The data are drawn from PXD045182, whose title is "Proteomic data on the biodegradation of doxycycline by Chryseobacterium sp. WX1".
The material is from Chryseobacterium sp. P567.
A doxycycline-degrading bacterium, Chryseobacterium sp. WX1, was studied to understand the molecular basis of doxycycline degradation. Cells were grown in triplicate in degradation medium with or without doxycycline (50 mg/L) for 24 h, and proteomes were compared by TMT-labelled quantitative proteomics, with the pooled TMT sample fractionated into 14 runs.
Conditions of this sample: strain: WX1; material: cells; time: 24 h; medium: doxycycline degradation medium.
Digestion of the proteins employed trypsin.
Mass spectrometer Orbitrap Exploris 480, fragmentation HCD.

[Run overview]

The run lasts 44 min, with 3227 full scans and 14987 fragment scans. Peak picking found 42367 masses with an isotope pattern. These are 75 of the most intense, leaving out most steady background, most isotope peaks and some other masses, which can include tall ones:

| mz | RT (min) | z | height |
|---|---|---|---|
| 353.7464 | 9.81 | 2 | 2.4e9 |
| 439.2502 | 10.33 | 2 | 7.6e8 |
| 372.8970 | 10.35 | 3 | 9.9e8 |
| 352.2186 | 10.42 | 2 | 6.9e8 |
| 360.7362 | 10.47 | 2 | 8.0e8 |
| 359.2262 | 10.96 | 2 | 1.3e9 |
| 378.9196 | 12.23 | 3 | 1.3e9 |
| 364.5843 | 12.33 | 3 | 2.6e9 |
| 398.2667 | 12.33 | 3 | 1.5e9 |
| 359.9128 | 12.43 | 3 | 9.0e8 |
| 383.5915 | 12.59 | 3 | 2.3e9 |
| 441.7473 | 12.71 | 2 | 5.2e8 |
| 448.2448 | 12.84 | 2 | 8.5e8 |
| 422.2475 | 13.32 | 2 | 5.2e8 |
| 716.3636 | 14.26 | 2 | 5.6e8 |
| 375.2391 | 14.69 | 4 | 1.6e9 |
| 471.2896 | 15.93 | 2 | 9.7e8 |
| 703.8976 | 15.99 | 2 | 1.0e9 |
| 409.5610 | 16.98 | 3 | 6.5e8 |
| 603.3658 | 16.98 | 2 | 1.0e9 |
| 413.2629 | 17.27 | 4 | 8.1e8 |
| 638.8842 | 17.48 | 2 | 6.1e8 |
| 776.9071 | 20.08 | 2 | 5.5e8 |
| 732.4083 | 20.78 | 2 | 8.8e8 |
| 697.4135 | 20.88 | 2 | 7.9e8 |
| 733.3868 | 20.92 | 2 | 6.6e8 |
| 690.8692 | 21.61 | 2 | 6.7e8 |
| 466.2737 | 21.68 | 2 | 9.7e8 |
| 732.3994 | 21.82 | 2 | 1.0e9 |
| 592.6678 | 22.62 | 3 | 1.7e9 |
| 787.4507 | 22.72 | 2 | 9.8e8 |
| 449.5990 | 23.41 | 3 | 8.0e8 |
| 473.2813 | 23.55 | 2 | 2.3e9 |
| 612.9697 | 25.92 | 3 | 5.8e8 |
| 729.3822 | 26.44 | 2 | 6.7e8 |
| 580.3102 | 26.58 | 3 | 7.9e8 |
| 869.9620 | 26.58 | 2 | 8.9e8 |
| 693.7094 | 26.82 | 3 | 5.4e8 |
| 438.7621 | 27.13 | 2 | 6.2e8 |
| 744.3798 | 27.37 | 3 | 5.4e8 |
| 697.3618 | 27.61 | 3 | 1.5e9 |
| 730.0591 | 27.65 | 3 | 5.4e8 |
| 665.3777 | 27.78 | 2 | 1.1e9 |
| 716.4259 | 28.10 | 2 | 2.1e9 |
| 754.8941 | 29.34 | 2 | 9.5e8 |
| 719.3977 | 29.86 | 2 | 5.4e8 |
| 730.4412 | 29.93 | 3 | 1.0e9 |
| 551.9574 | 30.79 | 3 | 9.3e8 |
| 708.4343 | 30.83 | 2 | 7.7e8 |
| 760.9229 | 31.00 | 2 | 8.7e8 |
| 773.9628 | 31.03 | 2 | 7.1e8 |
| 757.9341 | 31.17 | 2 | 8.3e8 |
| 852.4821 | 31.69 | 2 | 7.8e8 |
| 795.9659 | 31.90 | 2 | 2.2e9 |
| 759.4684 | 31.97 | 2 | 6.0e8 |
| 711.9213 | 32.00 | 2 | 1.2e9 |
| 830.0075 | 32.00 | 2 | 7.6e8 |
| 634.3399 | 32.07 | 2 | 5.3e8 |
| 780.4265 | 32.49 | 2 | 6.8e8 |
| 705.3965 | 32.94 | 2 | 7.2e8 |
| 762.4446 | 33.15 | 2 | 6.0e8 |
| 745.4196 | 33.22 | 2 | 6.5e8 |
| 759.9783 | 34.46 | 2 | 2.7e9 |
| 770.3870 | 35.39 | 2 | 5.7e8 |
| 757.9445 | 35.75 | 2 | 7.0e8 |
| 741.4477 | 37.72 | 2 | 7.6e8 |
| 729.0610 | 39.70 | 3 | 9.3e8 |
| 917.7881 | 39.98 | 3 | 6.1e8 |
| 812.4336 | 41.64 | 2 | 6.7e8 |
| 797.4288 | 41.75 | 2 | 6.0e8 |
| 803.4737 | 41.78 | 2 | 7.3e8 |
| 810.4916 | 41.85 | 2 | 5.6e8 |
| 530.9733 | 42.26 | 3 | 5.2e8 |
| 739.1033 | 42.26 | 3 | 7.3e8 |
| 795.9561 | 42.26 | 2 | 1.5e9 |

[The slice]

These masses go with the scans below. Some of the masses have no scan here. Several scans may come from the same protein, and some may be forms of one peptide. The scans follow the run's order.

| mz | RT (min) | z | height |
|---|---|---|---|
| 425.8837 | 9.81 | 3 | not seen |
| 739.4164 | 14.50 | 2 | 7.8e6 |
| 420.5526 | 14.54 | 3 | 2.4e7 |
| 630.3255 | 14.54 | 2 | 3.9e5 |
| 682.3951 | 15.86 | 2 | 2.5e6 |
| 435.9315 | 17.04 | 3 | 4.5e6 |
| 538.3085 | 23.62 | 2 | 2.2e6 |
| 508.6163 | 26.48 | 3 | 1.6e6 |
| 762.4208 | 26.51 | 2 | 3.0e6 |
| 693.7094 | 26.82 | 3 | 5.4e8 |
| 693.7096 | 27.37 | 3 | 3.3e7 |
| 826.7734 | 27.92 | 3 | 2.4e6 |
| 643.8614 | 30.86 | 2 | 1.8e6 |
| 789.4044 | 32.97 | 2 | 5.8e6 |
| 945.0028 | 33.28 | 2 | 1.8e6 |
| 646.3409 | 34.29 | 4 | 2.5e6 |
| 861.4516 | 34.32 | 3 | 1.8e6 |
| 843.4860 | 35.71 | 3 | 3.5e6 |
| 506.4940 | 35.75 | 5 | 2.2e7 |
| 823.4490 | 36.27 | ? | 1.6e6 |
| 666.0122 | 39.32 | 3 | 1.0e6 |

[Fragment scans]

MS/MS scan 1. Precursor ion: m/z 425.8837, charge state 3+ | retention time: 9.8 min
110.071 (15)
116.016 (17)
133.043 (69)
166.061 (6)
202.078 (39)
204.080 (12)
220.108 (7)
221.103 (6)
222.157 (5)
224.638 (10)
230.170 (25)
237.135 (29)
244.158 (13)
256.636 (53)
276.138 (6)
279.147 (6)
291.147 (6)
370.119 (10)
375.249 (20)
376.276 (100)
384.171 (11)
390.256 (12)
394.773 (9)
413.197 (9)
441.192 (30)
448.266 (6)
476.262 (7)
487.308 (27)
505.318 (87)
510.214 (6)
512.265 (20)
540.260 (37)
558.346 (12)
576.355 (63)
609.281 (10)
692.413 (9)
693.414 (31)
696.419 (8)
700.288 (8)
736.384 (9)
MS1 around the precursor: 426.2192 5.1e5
Best match: VHM(ox)GVC(cam)AEK(tmt) (99%)
Annotated peaks: {"imm(H)": 110.071, "imm(C(cam))": 133.043, "b4++": 221.103, "intact tag": 230.170, "b2": 237.135, "y2-H2O++": 244.158, "y1": 376.276, "b3": 384.171, "a4": 413.197, "b4": 441.192, "b5-CH4SO": 476.262, "y2-H2O": 487.308, "y2": 505.318, "a5": 512.265, "b5": 540.260, "y3-H2O": 558.346, "y3": 576.355, "b6": 700.288, "y4": 736.384}

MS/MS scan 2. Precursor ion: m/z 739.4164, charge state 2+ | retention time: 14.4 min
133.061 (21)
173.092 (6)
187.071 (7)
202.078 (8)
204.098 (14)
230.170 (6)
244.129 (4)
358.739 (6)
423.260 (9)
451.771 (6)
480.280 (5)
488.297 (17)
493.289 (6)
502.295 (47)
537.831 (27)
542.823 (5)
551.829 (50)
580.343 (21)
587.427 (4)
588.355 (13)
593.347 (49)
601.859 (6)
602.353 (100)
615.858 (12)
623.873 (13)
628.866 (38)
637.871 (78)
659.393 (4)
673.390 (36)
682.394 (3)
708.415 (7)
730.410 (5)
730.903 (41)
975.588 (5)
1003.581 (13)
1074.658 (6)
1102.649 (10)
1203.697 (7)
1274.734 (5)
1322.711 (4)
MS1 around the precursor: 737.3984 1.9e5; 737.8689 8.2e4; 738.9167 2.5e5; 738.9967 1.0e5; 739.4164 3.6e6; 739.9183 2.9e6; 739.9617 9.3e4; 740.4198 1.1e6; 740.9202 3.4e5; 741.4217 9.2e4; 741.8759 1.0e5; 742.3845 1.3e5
Best match: (tmt)-K(tmt)EEGTVTAAN (99%)
Annotated peaks: {"y1": 133.061, "TA internal": 173.092, "y2-NH3": 187.071, "y2": 204.098, "intact tag": 230.170, "TAA internal": 244.129, "b5-H2O++": 493.289, "b5++": 502.295, "b6-H2O++": 542.823, "b6++": 551.829, "b1": 587.427, "b7-H2O++": 593.347, "b7++": 602.353, "b8-H2O++": 628.866, "b8++": 637.871, "b9++": 673.390, "precursor-H2O++": 730.410, "precursor-NH3++": 730.903, "a5": 975.588, "b5": 1003.581, "a6": 1074.658, "b6": 1102.649, "b7": 1203.697, "b8": 1274.734}

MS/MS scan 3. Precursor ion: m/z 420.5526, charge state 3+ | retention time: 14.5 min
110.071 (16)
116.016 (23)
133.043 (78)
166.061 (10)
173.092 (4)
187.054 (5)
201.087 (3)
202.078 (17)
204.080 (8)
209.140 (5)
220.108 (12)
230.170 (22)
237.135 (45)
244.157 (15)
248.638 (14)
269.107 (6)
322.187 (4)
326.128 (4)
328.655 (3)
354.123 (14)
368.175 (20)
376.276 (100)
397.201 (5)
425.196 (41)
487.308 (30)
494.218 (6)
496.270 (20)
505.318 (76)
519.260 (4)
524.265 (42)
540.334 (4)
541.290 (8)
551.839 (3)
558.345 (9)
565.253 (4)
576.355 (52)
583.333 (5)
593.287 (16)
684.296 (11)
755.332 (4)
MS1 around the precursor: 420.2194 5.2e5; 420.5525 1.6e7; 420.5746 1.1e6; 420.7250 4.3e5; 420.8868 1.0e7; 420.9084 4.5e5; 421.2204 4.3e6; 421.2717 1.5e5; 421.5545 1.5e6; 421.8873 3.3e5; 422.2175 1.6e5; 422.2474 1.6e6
Against scan 1, the neutral mass is about 15.99 Da lighter. The peaks in common include scan 1's b2, y1, y2 and y3. Shifted by that mass: that scan's b3 to 368.175, b4 to 425.196, b5 to 524.265, b6 to 684.296.
Best match: VHMGVC(cam)AEK(tmt) (99%)
Annotated peaks: {"imm(H)": 110.071, "imm(C(cam))": 133.043, "AE-CO internal": 173.092, "AE internal": 201.087, "a2": 209.140, "intact tag": 230.170, "b2": 237.135, "y2-H2O++": 244.157, "HM internal": 269.107, "HMG internal": 326.128, "b3": 368.175, "y1": 376.276, "a4": 397.201, "b4": 425.196, "y2-H2O": 487.308, "a5": 496.270, "y2": 505.318, "b5": 524.265, "y3-H2O": 558.345, "y3": 576.355, "b6": 684.296, "b7": 755.332}

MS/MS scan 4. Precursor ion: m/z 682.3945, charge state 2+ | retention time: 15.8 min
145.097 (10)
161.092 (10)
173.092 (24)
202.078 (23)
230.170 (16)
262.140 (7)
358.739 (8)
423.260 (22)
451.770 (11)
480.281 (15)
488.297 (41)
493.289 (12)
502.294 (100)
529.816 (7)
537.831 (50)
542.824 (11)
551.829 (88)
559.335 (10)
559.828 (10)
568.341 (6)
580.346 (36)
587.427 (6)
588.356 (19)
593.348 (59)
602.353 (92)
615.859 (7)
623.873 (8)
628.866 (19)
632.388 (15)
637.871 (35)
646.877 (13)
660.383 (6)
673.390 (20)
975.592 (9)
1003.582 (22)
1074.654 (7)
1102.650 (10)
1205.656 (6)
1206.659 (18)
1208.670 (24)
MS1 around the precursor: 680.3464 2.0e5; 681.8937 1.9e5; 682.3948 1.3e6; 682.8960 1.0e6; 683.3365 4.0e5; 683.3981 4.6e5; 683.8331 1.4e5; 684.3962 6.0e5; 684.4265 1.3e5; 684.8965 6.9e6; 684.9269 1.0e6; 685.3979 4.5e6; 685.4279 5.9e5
Compared with scan 2, this peptide measures about 114.04 Da lighter. The peaks in common include that scan's b1, b5, b5++, b6, b6++, b7++ and b8++.
Best match: (tmt)-K(tmt)EEGTVTAA (99%)
Annotated peaks: {"TA-CO internal": 145.097, "y2": 161.092, "TA internal": 173.092, "intact tag": 230.170, "y3": 262.140, "b4++": 451.770, "b5-H2O++": 493.289, "b5++": 502.294, "b6-H2O++": 542.824, "b6++": 551.829, "b1": 587.427, "b7-H2O++": 593.348, "b7++": 602.353, "b8-H2O++": 628.866, "b8++": 637.871, "precursor-H2O++": 673.390, "a5": 975.592, "b5": 1003.582, "a6": 1074.654, "b6": 1102.650}

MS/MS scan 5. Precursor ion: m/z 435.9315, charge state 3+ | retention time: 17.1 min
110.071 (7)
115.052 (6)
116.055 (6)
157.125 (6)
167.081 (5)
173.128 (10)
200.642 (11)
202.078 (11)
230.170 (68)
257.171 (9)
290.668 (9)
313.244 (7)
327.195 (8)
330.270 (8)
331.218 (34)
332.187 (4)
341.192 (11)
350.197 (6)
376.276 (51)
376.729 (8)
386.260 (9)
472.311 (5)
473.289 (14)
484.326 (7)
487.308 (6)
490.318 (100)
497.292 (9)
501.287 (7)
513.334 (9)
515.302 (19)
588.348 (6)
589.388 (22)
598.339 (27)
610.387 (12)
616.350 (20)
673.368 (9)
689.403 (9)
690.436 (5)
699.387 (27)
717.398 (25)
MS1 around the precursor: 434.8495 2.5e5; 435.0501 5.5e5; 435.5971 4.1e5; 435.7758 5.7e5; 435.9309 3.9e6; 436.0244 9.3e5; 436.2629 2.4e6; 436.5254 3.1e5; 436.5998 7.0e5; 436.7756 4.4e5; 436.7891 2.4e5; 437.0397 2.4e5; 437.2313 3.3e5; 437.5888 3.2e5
Best match: (tmt)-TPSTTVNK(tmt) (99%)
Annotated peaks: {"intact tag": 230.170, "b1": 331.218, "y1": 376.276, "y2-H2O": 472.311, "y2-NH3": 473.289, "a3": 487.308, "y2": 490.318, "b3-H2O": 497.292, "b3": 515.302, "y3": 589.388, "b4-H2O": 598.339, "b4": 616.350, "a5": 689.403, "y4": 690.436, "b5-H2O": 699.387, "b5": 717.398}

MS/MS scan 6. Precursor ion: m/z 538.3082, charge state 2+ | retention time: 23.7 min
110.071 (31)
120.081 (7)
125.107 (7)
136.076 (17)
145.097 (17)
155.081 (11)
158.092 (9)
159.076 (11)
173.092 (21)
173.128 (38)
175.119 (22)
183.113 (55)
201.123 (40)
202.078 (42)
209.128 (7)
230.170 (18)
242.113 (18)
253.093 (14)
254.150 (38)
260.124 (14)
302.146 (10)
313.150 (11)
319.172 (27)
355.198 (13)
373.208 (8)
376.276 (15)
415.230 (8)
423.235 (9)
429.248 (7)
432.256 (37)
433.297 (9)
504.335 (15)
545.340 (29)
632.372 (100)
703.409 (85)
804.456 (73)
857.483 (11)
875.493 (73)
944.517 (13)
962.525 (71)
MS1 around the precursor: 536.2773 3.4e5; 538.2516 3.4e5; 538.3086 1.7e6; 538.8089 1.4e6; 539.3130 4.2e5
Best match: LSATASLLSGR (99%)
Annotated peaks: {"AT-CO internal": 145.097, "AT-H2O internal": 155.081, "y1-NH3": 158.092, "SA internal": 159.076, "AT internal": 173.092, "a2": 173.128, "y1": 175.119, "b2-H2O": 183.113, "b2": 201.123, "SAT-H2O internal": 242.113, "b3-H2O": 254.150, "SAT internal": 260.124, "y3-NH3": 302.146, "y3": 319.172, "b4-H2O": 355.198, "b4": 373.208, "y4-NH3": 415.230, "y9-H2O++": 429.248, "y4": 432.256, "y5": 545.340, "y6": 632.372, "y7": 703.409, "y8": 804.456, "y9-H2O": 857.483, "y9": 875.493, "y10-H2O": 944.517, "y10": 962.525}

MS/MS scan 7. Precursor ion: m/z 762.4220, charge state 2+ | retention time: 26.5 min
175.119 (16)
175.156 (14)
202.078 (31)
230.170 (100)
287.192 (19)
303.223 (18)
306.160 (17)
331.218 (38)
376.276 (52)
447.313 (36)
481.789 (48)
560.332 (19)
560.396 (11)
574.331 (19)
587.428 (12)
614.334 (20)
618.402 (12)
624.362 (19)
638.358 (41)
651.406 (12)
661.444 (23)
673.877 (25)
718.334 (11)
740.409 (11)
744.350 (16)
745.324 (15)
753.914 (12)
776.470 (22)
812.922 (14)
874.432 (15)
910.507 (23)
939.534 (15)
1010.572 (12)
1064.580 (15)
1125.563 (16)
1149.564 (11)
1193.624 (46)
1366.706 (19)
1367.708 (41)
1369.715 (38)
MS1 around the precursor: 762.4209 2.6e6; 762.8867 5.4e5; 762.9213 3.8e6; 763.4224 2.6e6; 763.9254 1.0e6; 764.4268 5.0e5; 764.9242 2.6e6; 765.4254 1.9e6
Best match: (tmt)-TPADYELEK(tmt) (95%)
Annotated peaks: {"intact tag": 230.170, "a1": 303.223, "b1": 331.218, "y1": 376.276, "b4": 614.334, "y3": 618.402, "precursor-NH3++": 753.914, "y5": 910.507, "y8": 1193.624}

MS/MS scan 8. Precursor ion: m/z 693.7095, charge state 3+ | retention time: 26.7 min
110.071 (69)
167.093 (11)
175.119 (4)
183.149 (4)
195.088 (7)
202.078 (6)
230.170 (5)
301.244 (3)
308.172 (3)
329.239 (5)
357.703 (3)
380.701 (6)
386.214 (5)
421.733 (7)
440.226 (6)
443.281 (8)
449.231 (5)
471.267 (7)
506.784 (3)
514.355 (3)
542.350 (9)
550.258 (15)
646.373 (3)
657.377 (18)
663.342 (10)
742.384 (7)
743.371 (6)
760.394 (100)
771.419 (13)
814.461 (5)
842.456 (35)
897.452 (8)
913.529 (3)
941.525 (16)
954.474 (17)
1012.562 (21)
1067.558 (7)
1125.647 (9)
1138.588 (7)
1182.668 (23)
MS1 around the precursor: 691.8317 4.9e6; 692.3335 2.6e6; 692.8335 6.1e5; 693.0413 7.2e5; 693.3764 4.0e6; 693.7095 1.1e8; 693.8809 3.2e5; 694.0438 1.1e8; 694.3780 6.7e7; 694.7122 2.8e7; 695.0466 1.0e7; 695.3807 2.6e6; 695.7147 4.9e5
Best match: (tmt)-VNVN(deam)GGAVALGHPLGSSGSR (50%) / (tmt)-VNVN(deam)GGAVAIGHPLGSSGSR (50%)
Annotated peaks for the leading candidate: {"imm(H)": 110.071, "GH-CO internal": 167.093, "y1": 175.119, "GH internal": 195.088, "intact tag": 230.170, "a1": 301.244, "LGH internal": 308.172, "b1": 329.239, "y8++": 380.701, "y9-H2O++": 440.226, "b2": 443.281, "y9++": 449.231, "a3": 514.355, "b3": 542.350, "y6": 550.258, "b4": 657.377, "y7": 663.342, "y8-H2O": 742.384, "y8-NH3": 743.371, "y8": 760.394, "b6": 771.419, "a7": 814.461, "b7": 842.456, "y9": 897.452, "a8": 913.529, "b8": 941.525, "y10": 954.474, "b9": 1012.562, "y11": 1067.558, "b10": 1125.647, "y12": 1138.588, "b11": 1182.668}

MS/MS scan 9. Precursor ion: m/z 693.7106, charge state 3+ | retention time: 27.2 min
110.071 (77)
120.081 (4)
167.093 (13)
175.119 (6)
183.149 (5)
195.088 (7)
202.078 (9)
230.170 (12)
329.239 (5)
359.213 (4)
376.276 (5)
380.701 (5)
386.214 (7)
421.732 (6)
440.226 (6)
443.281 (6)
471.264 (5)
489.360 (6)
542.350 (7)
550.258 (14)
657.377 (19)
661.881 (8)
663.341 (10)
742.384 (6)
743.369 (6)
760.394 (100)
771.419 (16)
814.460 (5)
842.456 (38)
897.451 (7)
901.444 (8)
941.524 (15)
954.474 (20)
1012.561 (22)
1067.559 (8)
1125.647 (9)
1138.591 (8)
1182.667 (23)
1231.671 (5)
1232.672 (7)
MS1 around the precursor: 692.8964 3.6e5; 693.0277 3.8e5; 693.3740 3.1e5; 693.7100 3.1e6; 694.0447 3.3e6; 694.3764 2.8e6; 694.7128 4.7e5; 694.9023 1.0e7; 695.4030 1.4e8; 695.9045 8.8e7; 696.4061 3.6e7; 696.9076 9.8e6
Best match: (tmt)-VNVN(deam)GGAVALGHPLGSSGSR (50%) / (tmt)-VNVN(deam)GGAVAIGHPLGSSGSR (50%)
Annotated peaks for the leading candidate: {"imm(H)": 110.071, "GH-CO internal": 167.093, "y1": 175.119, "GH internal": 195.088, "intact tag": 230.170, "b1": 329.239, "y8++": 380.701, "y9-H2O++": 440.226, "b2": 443.281, "b3": 542.350, "y6": 550.258, "b4": 657.377, "y7": 663.341, "y8-H2O": 742.384, "y8-NH3": 743.369, "y8": 760.394, "b6": 771.419, "a7": 814.460, "b7": 842.456, "y9": 897.451, "b8": 941.524, "y10": 954.474, "b9": 1012.561, "y11": 1067.559, "b10": 1125.647, "y12": 1138.591, "b11": 1182.667}

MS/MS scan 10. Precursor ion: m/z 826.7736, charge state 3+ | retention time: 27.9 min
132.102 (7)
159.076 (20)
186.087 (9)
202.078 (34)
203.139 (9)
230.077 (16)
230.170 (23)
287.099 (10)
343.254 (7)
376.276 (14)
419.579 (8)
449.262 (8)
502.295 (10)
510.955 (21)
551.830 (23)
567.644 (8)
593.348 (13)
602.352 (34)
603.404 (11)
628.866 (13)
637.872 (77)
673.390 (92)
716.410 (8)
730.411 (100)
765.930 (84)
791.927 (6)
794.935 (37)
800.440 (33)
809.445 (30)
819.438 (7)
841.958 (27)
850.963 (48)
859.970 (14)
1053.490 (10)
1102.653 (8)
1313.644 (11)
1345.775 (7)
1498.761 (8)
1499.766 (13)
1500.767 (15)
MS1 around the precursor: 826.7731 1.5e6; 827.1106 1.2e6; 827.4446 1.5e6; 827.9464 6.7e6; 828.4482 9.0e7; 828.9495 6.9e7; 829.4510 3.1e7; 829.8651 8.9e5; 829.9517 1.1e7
Against scan 2, this peptide measures about 1000.48 Da heavier. Recurring here: that scan's b5++, b6, b6++, b7++, b8++ and b9++.
Best match: (tmt)-K(tmt)EEGTVTAANASTLNDGASAL (99%)
Annotated peaks: {"y1": 132.102, "GT internal": 159.076, "AN internal": 186.087, "y2": 203.139, "ND internal": 230.077, "intact tag": 230.170, "NDG internal": 287.099, "b5++": 502.295, "b6++": 551.830, "b7-H2O++": 593.348, "b7++": 602.352, "b8-H2O++": 628.866, "b8++": 637.872, "b9++": 673.390, "b10++": 730.411, "b11++": 765.930, "b12-H2O++": 800.440, "b12++": 809.445, "b13-H2O++": 850.963, "b13++": 859.970, "b6": 1102.653, "b9": 1345.775}

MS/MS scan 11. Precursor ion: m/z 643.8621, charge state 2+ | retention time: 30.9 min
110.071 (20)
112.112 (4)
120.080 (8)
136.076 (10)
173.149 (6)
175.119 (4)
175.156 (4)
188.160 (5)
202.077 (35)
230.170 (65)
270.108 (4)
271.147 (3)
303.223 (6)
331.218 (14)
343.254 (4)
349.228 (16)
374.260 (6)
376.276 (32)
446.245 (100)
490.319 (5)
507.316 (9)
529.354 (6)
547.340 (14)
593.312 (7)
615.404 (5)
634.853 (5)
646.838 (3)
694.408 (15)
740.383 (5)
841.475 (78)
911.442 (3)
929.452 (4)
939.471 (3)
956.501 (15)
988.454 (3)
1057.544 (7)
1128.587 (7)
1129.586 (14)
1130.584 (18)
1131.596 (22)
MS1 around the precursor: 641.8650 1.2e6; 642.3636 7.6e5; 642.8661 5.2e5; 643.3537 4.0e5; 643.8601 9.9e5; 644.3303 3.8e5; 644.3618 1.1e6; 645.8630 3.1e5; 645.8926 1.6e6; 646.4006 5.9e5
Best match: (tmt)-TN(deam)FFGNK(tmt) (99%)
Annotated peaks: {"imm(F)": 120.080, "intact tag": 230.170, "a1": 303.223, "b1": 331.218, "y1": 376.276, "b2": 446.245, "y2": 490.319, "y3": 547.340, "b3": 593.312, "precursor-H2O++": 634.853, "y4": 694.408, "b4": 740.383, "y5": 841.475, "b6": 911.442, "y6-NH3": 939.471, "y6": 956.501}

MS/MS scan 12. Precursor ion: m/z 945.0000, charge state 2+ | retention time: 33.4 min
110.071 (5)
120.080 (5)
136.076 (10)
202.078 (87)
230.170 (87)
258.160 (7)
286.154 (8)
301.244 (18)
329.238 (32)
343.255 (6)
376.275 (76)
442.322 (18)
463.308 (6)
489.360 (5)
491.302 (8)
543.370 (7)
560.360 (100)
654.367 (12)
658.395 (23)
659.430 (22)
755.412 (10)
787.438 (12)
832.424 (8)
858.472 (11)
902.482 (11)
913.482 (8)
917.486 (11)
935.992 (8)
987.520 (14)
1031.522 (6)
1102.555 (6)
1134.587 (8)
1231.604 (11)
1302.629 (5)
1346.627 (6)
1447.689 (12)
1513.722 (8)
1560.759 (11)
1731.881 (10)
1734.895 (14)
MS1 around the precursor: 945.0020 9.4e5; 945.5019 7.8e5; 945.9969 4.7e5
Best match: (tmt)-VITDEAEFTYDK(tmt) (99%)
Annotated peaks: {"imm(F)": 120.080, "imm(Y)": 136.076, "intact tag": 230.170, "a1": 301.244, "b1": 329.238, "y1": 376.275, "b2": 442.322, "y2": 491.302, "b3": 543.370, "y3": 654.367, "b4": 658.395, "y4": 755.412, "b5": 787.438, "b6": 858.472, "y5": 902.482, "precursor-H2O++": 935.992, "b7": 987.520, "y6": 1031.522, "y7": 1102.555, "b8": 1134.587, "y8": 1231.604, "y9": 1346.627, "y10": 1447.689, "b11": 1513.722, "y11": 1560.759}

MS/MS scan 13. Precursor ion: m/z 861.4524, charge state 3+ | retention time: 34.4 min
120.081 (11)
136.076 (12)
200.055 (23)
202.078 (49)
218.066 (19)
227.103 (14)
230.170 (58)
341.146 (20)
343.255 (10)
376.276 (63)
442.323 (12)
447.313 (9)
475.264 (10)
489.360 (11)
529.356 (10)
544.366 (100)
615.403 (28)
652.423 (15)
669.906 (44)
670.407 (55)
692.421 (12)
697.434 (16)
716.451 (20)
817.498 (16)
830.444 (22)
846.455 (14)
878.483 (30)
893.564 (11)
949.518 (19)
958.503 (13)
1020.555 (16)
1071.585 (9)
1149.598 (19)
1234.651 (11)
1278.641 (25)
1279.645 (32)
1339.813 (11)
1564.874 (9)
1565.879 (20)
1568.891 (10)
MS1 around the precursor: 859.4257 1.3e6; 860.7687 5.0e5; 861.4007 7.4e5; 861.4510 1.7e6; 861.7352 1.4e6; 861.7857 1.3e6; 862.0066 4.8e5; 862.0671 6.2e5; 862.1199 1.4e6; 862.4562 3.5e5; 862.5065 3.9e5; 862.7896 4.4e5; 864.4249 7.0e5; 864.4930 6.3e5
Best match: (tmt)-IVSYADAAQ(deam)EPENFTTAPAK(tmt) (90%)
Annotated peaks: {"imm(F)": 120.081, "imm(Y)": 136.076, "EP internal": 227.103, "intact tag": 230.170, "PEN internal": 341.146, "b1": 343.255, "y1": 376.276, "b2": 442.323, "y2": 447.313, "b3": 529.356, "y3": 544.366, "y4": 615.403, "b4": 692.421, "y5": 716.451, "y6": 817.498, "b6": 878.483, "b7": 949.518, "b8": 1020.555, "b9": 1149.598, "b10": 1278.641, "b10 13C": 1279.645}

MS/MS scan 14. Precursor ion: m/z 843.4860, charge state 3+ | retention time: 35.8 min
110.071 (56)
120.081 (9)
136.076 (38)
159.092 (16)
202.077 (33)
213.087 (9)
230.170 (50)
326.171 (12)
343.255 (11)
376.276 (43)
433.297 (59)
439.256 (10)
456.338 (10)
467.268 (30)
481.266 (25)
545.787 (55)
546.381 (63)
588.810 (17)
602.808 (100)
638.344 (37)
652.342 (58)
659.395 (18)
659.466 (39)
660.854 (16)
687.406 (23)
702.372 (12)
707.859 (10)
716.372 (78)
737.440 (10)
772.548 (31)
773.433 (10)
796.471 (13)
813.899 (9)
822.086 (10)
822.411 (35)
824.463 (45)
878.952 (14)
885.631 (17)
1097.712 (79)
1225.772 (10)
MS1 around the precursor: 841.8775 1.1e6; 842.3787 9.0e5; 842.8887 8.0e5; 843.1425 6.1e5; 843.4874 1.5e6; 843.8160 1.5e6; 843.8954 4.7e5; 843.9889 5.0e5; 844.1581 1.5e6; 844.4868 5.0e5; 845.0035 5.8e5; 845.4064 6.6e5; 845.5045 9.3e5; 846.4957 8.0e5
Best match: (tmt)-LIAC(cam)HHENVQPDILILGK(tmt) (99%)
Annotated peaks: {"imm(H)": 110.071, "PD internal": 213.087, "intact tag": 230.170, "PDI internal": 326.171, "b1": 343.255, "y1": 376.276, "y2": 433.297, "PDIL internal": 439.256, "b2": 456.338, "b6++": 481.266, "b7++": 545.787, "y3": 546.381, "b8++": 602.808, "b9++": 652.342, "y4": 659.466, "b4": 687.406, "b10-NH3++": 707.859, "b10++": 716.372, "y5": 772.548, "a5": 796.471, "b12-NH3++": 813.899, "b12++": 822.411, "b5": 824.463, "b13++": 878.952, "y6": 885.631, "y8": 1097.712, "y9": 1225.772}

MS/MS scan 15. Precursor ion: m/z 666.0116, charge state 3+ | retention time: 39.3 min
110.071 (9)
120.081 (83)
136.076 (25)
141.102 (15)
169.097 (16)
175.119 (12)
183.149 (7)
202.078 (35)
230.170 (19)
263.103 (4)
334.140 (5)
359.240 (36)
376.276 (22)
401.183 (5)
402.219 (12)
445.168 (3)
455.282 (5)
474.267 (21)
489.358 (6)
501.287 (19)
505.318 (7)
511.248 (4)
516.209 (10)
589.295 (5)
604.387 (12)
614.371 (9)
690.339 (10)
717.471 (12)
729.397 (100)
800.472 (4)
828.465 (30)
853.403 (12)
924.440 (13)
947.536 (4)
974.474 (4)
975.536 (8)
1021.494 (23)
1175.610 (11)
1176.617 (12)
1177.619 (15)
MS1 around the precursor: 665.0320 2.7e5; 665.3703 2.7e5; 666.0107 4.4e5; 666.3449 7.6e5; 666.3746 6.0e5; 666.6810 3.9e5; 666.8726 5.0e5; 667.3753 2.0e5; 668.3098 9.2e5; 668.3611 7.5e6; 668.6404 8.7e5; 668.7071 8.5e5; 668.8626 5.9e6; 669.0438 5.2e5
Best match: (tmt)-GDVIDVFPAYTDN(deam)AIR (99%)
Annotated peaks: {"imm(F)": 120.081, "imm(Y)": 136.076, "PA-CO internal": 141.102, "PA internal": 169.097, "y1": 175.119, "intact tag": 230.170, "y3": 359.240, "b2": 402.219, "y4": 474.267, "b3": 501.287, "y9++": 511.248, "y5": 589.295, "b4": 614.371, "y6": 690.339, "b5": 729.397, "a6": 800.472, "b6": 828.465, "y7": 853.403, "y8": 924.440, "a7": 947.536, "b7": 975.536, "y9": 1021.494}

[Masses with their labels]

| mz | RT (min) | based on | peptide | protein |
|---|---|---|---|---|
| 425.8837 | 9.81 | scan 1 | VHM(ox)GVC(cam)AEK(tmt) | acetyl-CoA C-acetyltransferase (A0A411DIA1) |
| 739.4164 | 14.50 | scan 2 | (tmt)-K(tmt)EEGTVTAAN | acetyl-CoA C-acetyltransferase (A0A411DIA1) |
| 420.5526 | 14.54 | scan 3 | VHMGVC(cam)AEK(tmt) | acetyl-CoA C-acetyltransferase (A0A411DIA1) |
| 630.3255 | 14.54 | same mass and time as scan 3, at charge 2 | VHMGVC(cam)AEK(tmt) | acetyl-CoA C-acetyltransferase (A0A411DIA1) |
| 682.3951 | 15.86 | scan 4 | (tmt)-K(tmt)EEGTVTAA | acetyl-CoA C-acetyltransferase (A0A411DIA1) |
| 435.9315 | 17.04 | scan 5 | (tmt)-TPSTTVNK(tmt) | acetyl-CoA C-acetyltransferase (A0A411DIA1) |
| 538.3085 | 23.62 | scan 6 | LSATASLLSGR | uvrB |
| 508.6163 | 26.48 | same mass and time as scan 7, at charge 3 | (tmt)-TPADYELEK(tmt) | uvrB |
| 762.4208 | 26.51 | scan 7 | (tmt)-TPADYELEK(tmt) | uvrB |
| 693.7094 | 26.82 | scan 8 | (tmt)-VNVN(deam)GGAVALGHPLGSSGSR (I or L uncertain) | acetyl-CoA C-acetyltransferase (A0A411DIA1) |
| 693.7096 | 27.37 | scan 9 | (tmt)-VNVN(deam)GGAVALGHPLGSSGSR (I or L uncertain) | acetyl-CoA C-acetyltransferase (A0A411DIA1) |
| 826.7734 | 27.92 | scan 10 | (tmt)-K(tmt)EEGTVTAANASTLNDGASAL | acetyl-CoA C-acetyltransferase (A0A411DIA1) |
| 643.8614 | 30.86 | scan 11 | (tmt)-TN(deam)FFGNK(tmt) | NADH:ubiquinone reductase (non-electrogenic) (A0A411DKG1) |
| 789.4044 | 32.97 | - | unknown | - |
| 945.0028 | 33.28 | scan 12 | (tmt)-VITDEAEFTYDK(tmt) | NADH:ubiquinone reductase (non-electrogenic) (A0A411DKG1) |
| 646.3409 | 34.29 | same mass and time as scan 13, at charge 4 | (tmt)-IVSYADAAQ(deam)EPENFTTAPAK(tmt) | acetyl-CoA C-acetyltransferase (A0A411DIA1) |
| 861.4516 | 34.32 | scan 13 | (tmt)-IVSYADAAQ(deam)EPENFTTAPAK(tmt) | acetyl-CoA C-acetyltransferase (A0A411DIA1) |
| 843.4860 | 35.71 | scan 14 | (tmt)-LIAC(cam)HHENVQPDILILGK(tmt) | rocD |
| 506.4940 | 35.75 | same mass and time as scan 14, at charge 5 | (tmt)-LIAC(cam)HHENVQPDILILGK(tmt) | rocD |
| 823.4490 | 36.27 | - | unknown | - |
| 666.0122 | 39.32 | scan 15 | (tmt)-GDVIDVFPAYTDN(deam)AIR | a variant or close relative of uvrB |

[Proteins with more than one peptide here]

- Scans 1, 2, 3, 4, 5, 8, 9, 10 and 13: 7 peptides of acetyl-CoA C-acetyltransferase (EU348_02640, A0A411DIA1, Chryseobacterium indologenes). These scans cover residues 79-86, 154-162, 236-256, 275-294 and 337-356 of its 392 residues.
- Scans 6, 7 and 15: 3 peptides of UvrABC system protein B (uvrB, A0A1Z3W6K2, Chryseobacterium indologenes) or of its close relatives.
- Scans 11 and 12: 2 peptides of NADH:ubiquinone reductase (non-electrogenic) (EU348_06520, A0A411DKG1, Chryseobacterium indologenes). These scans cover residues 89-100 and 109-115 of its 420 residues.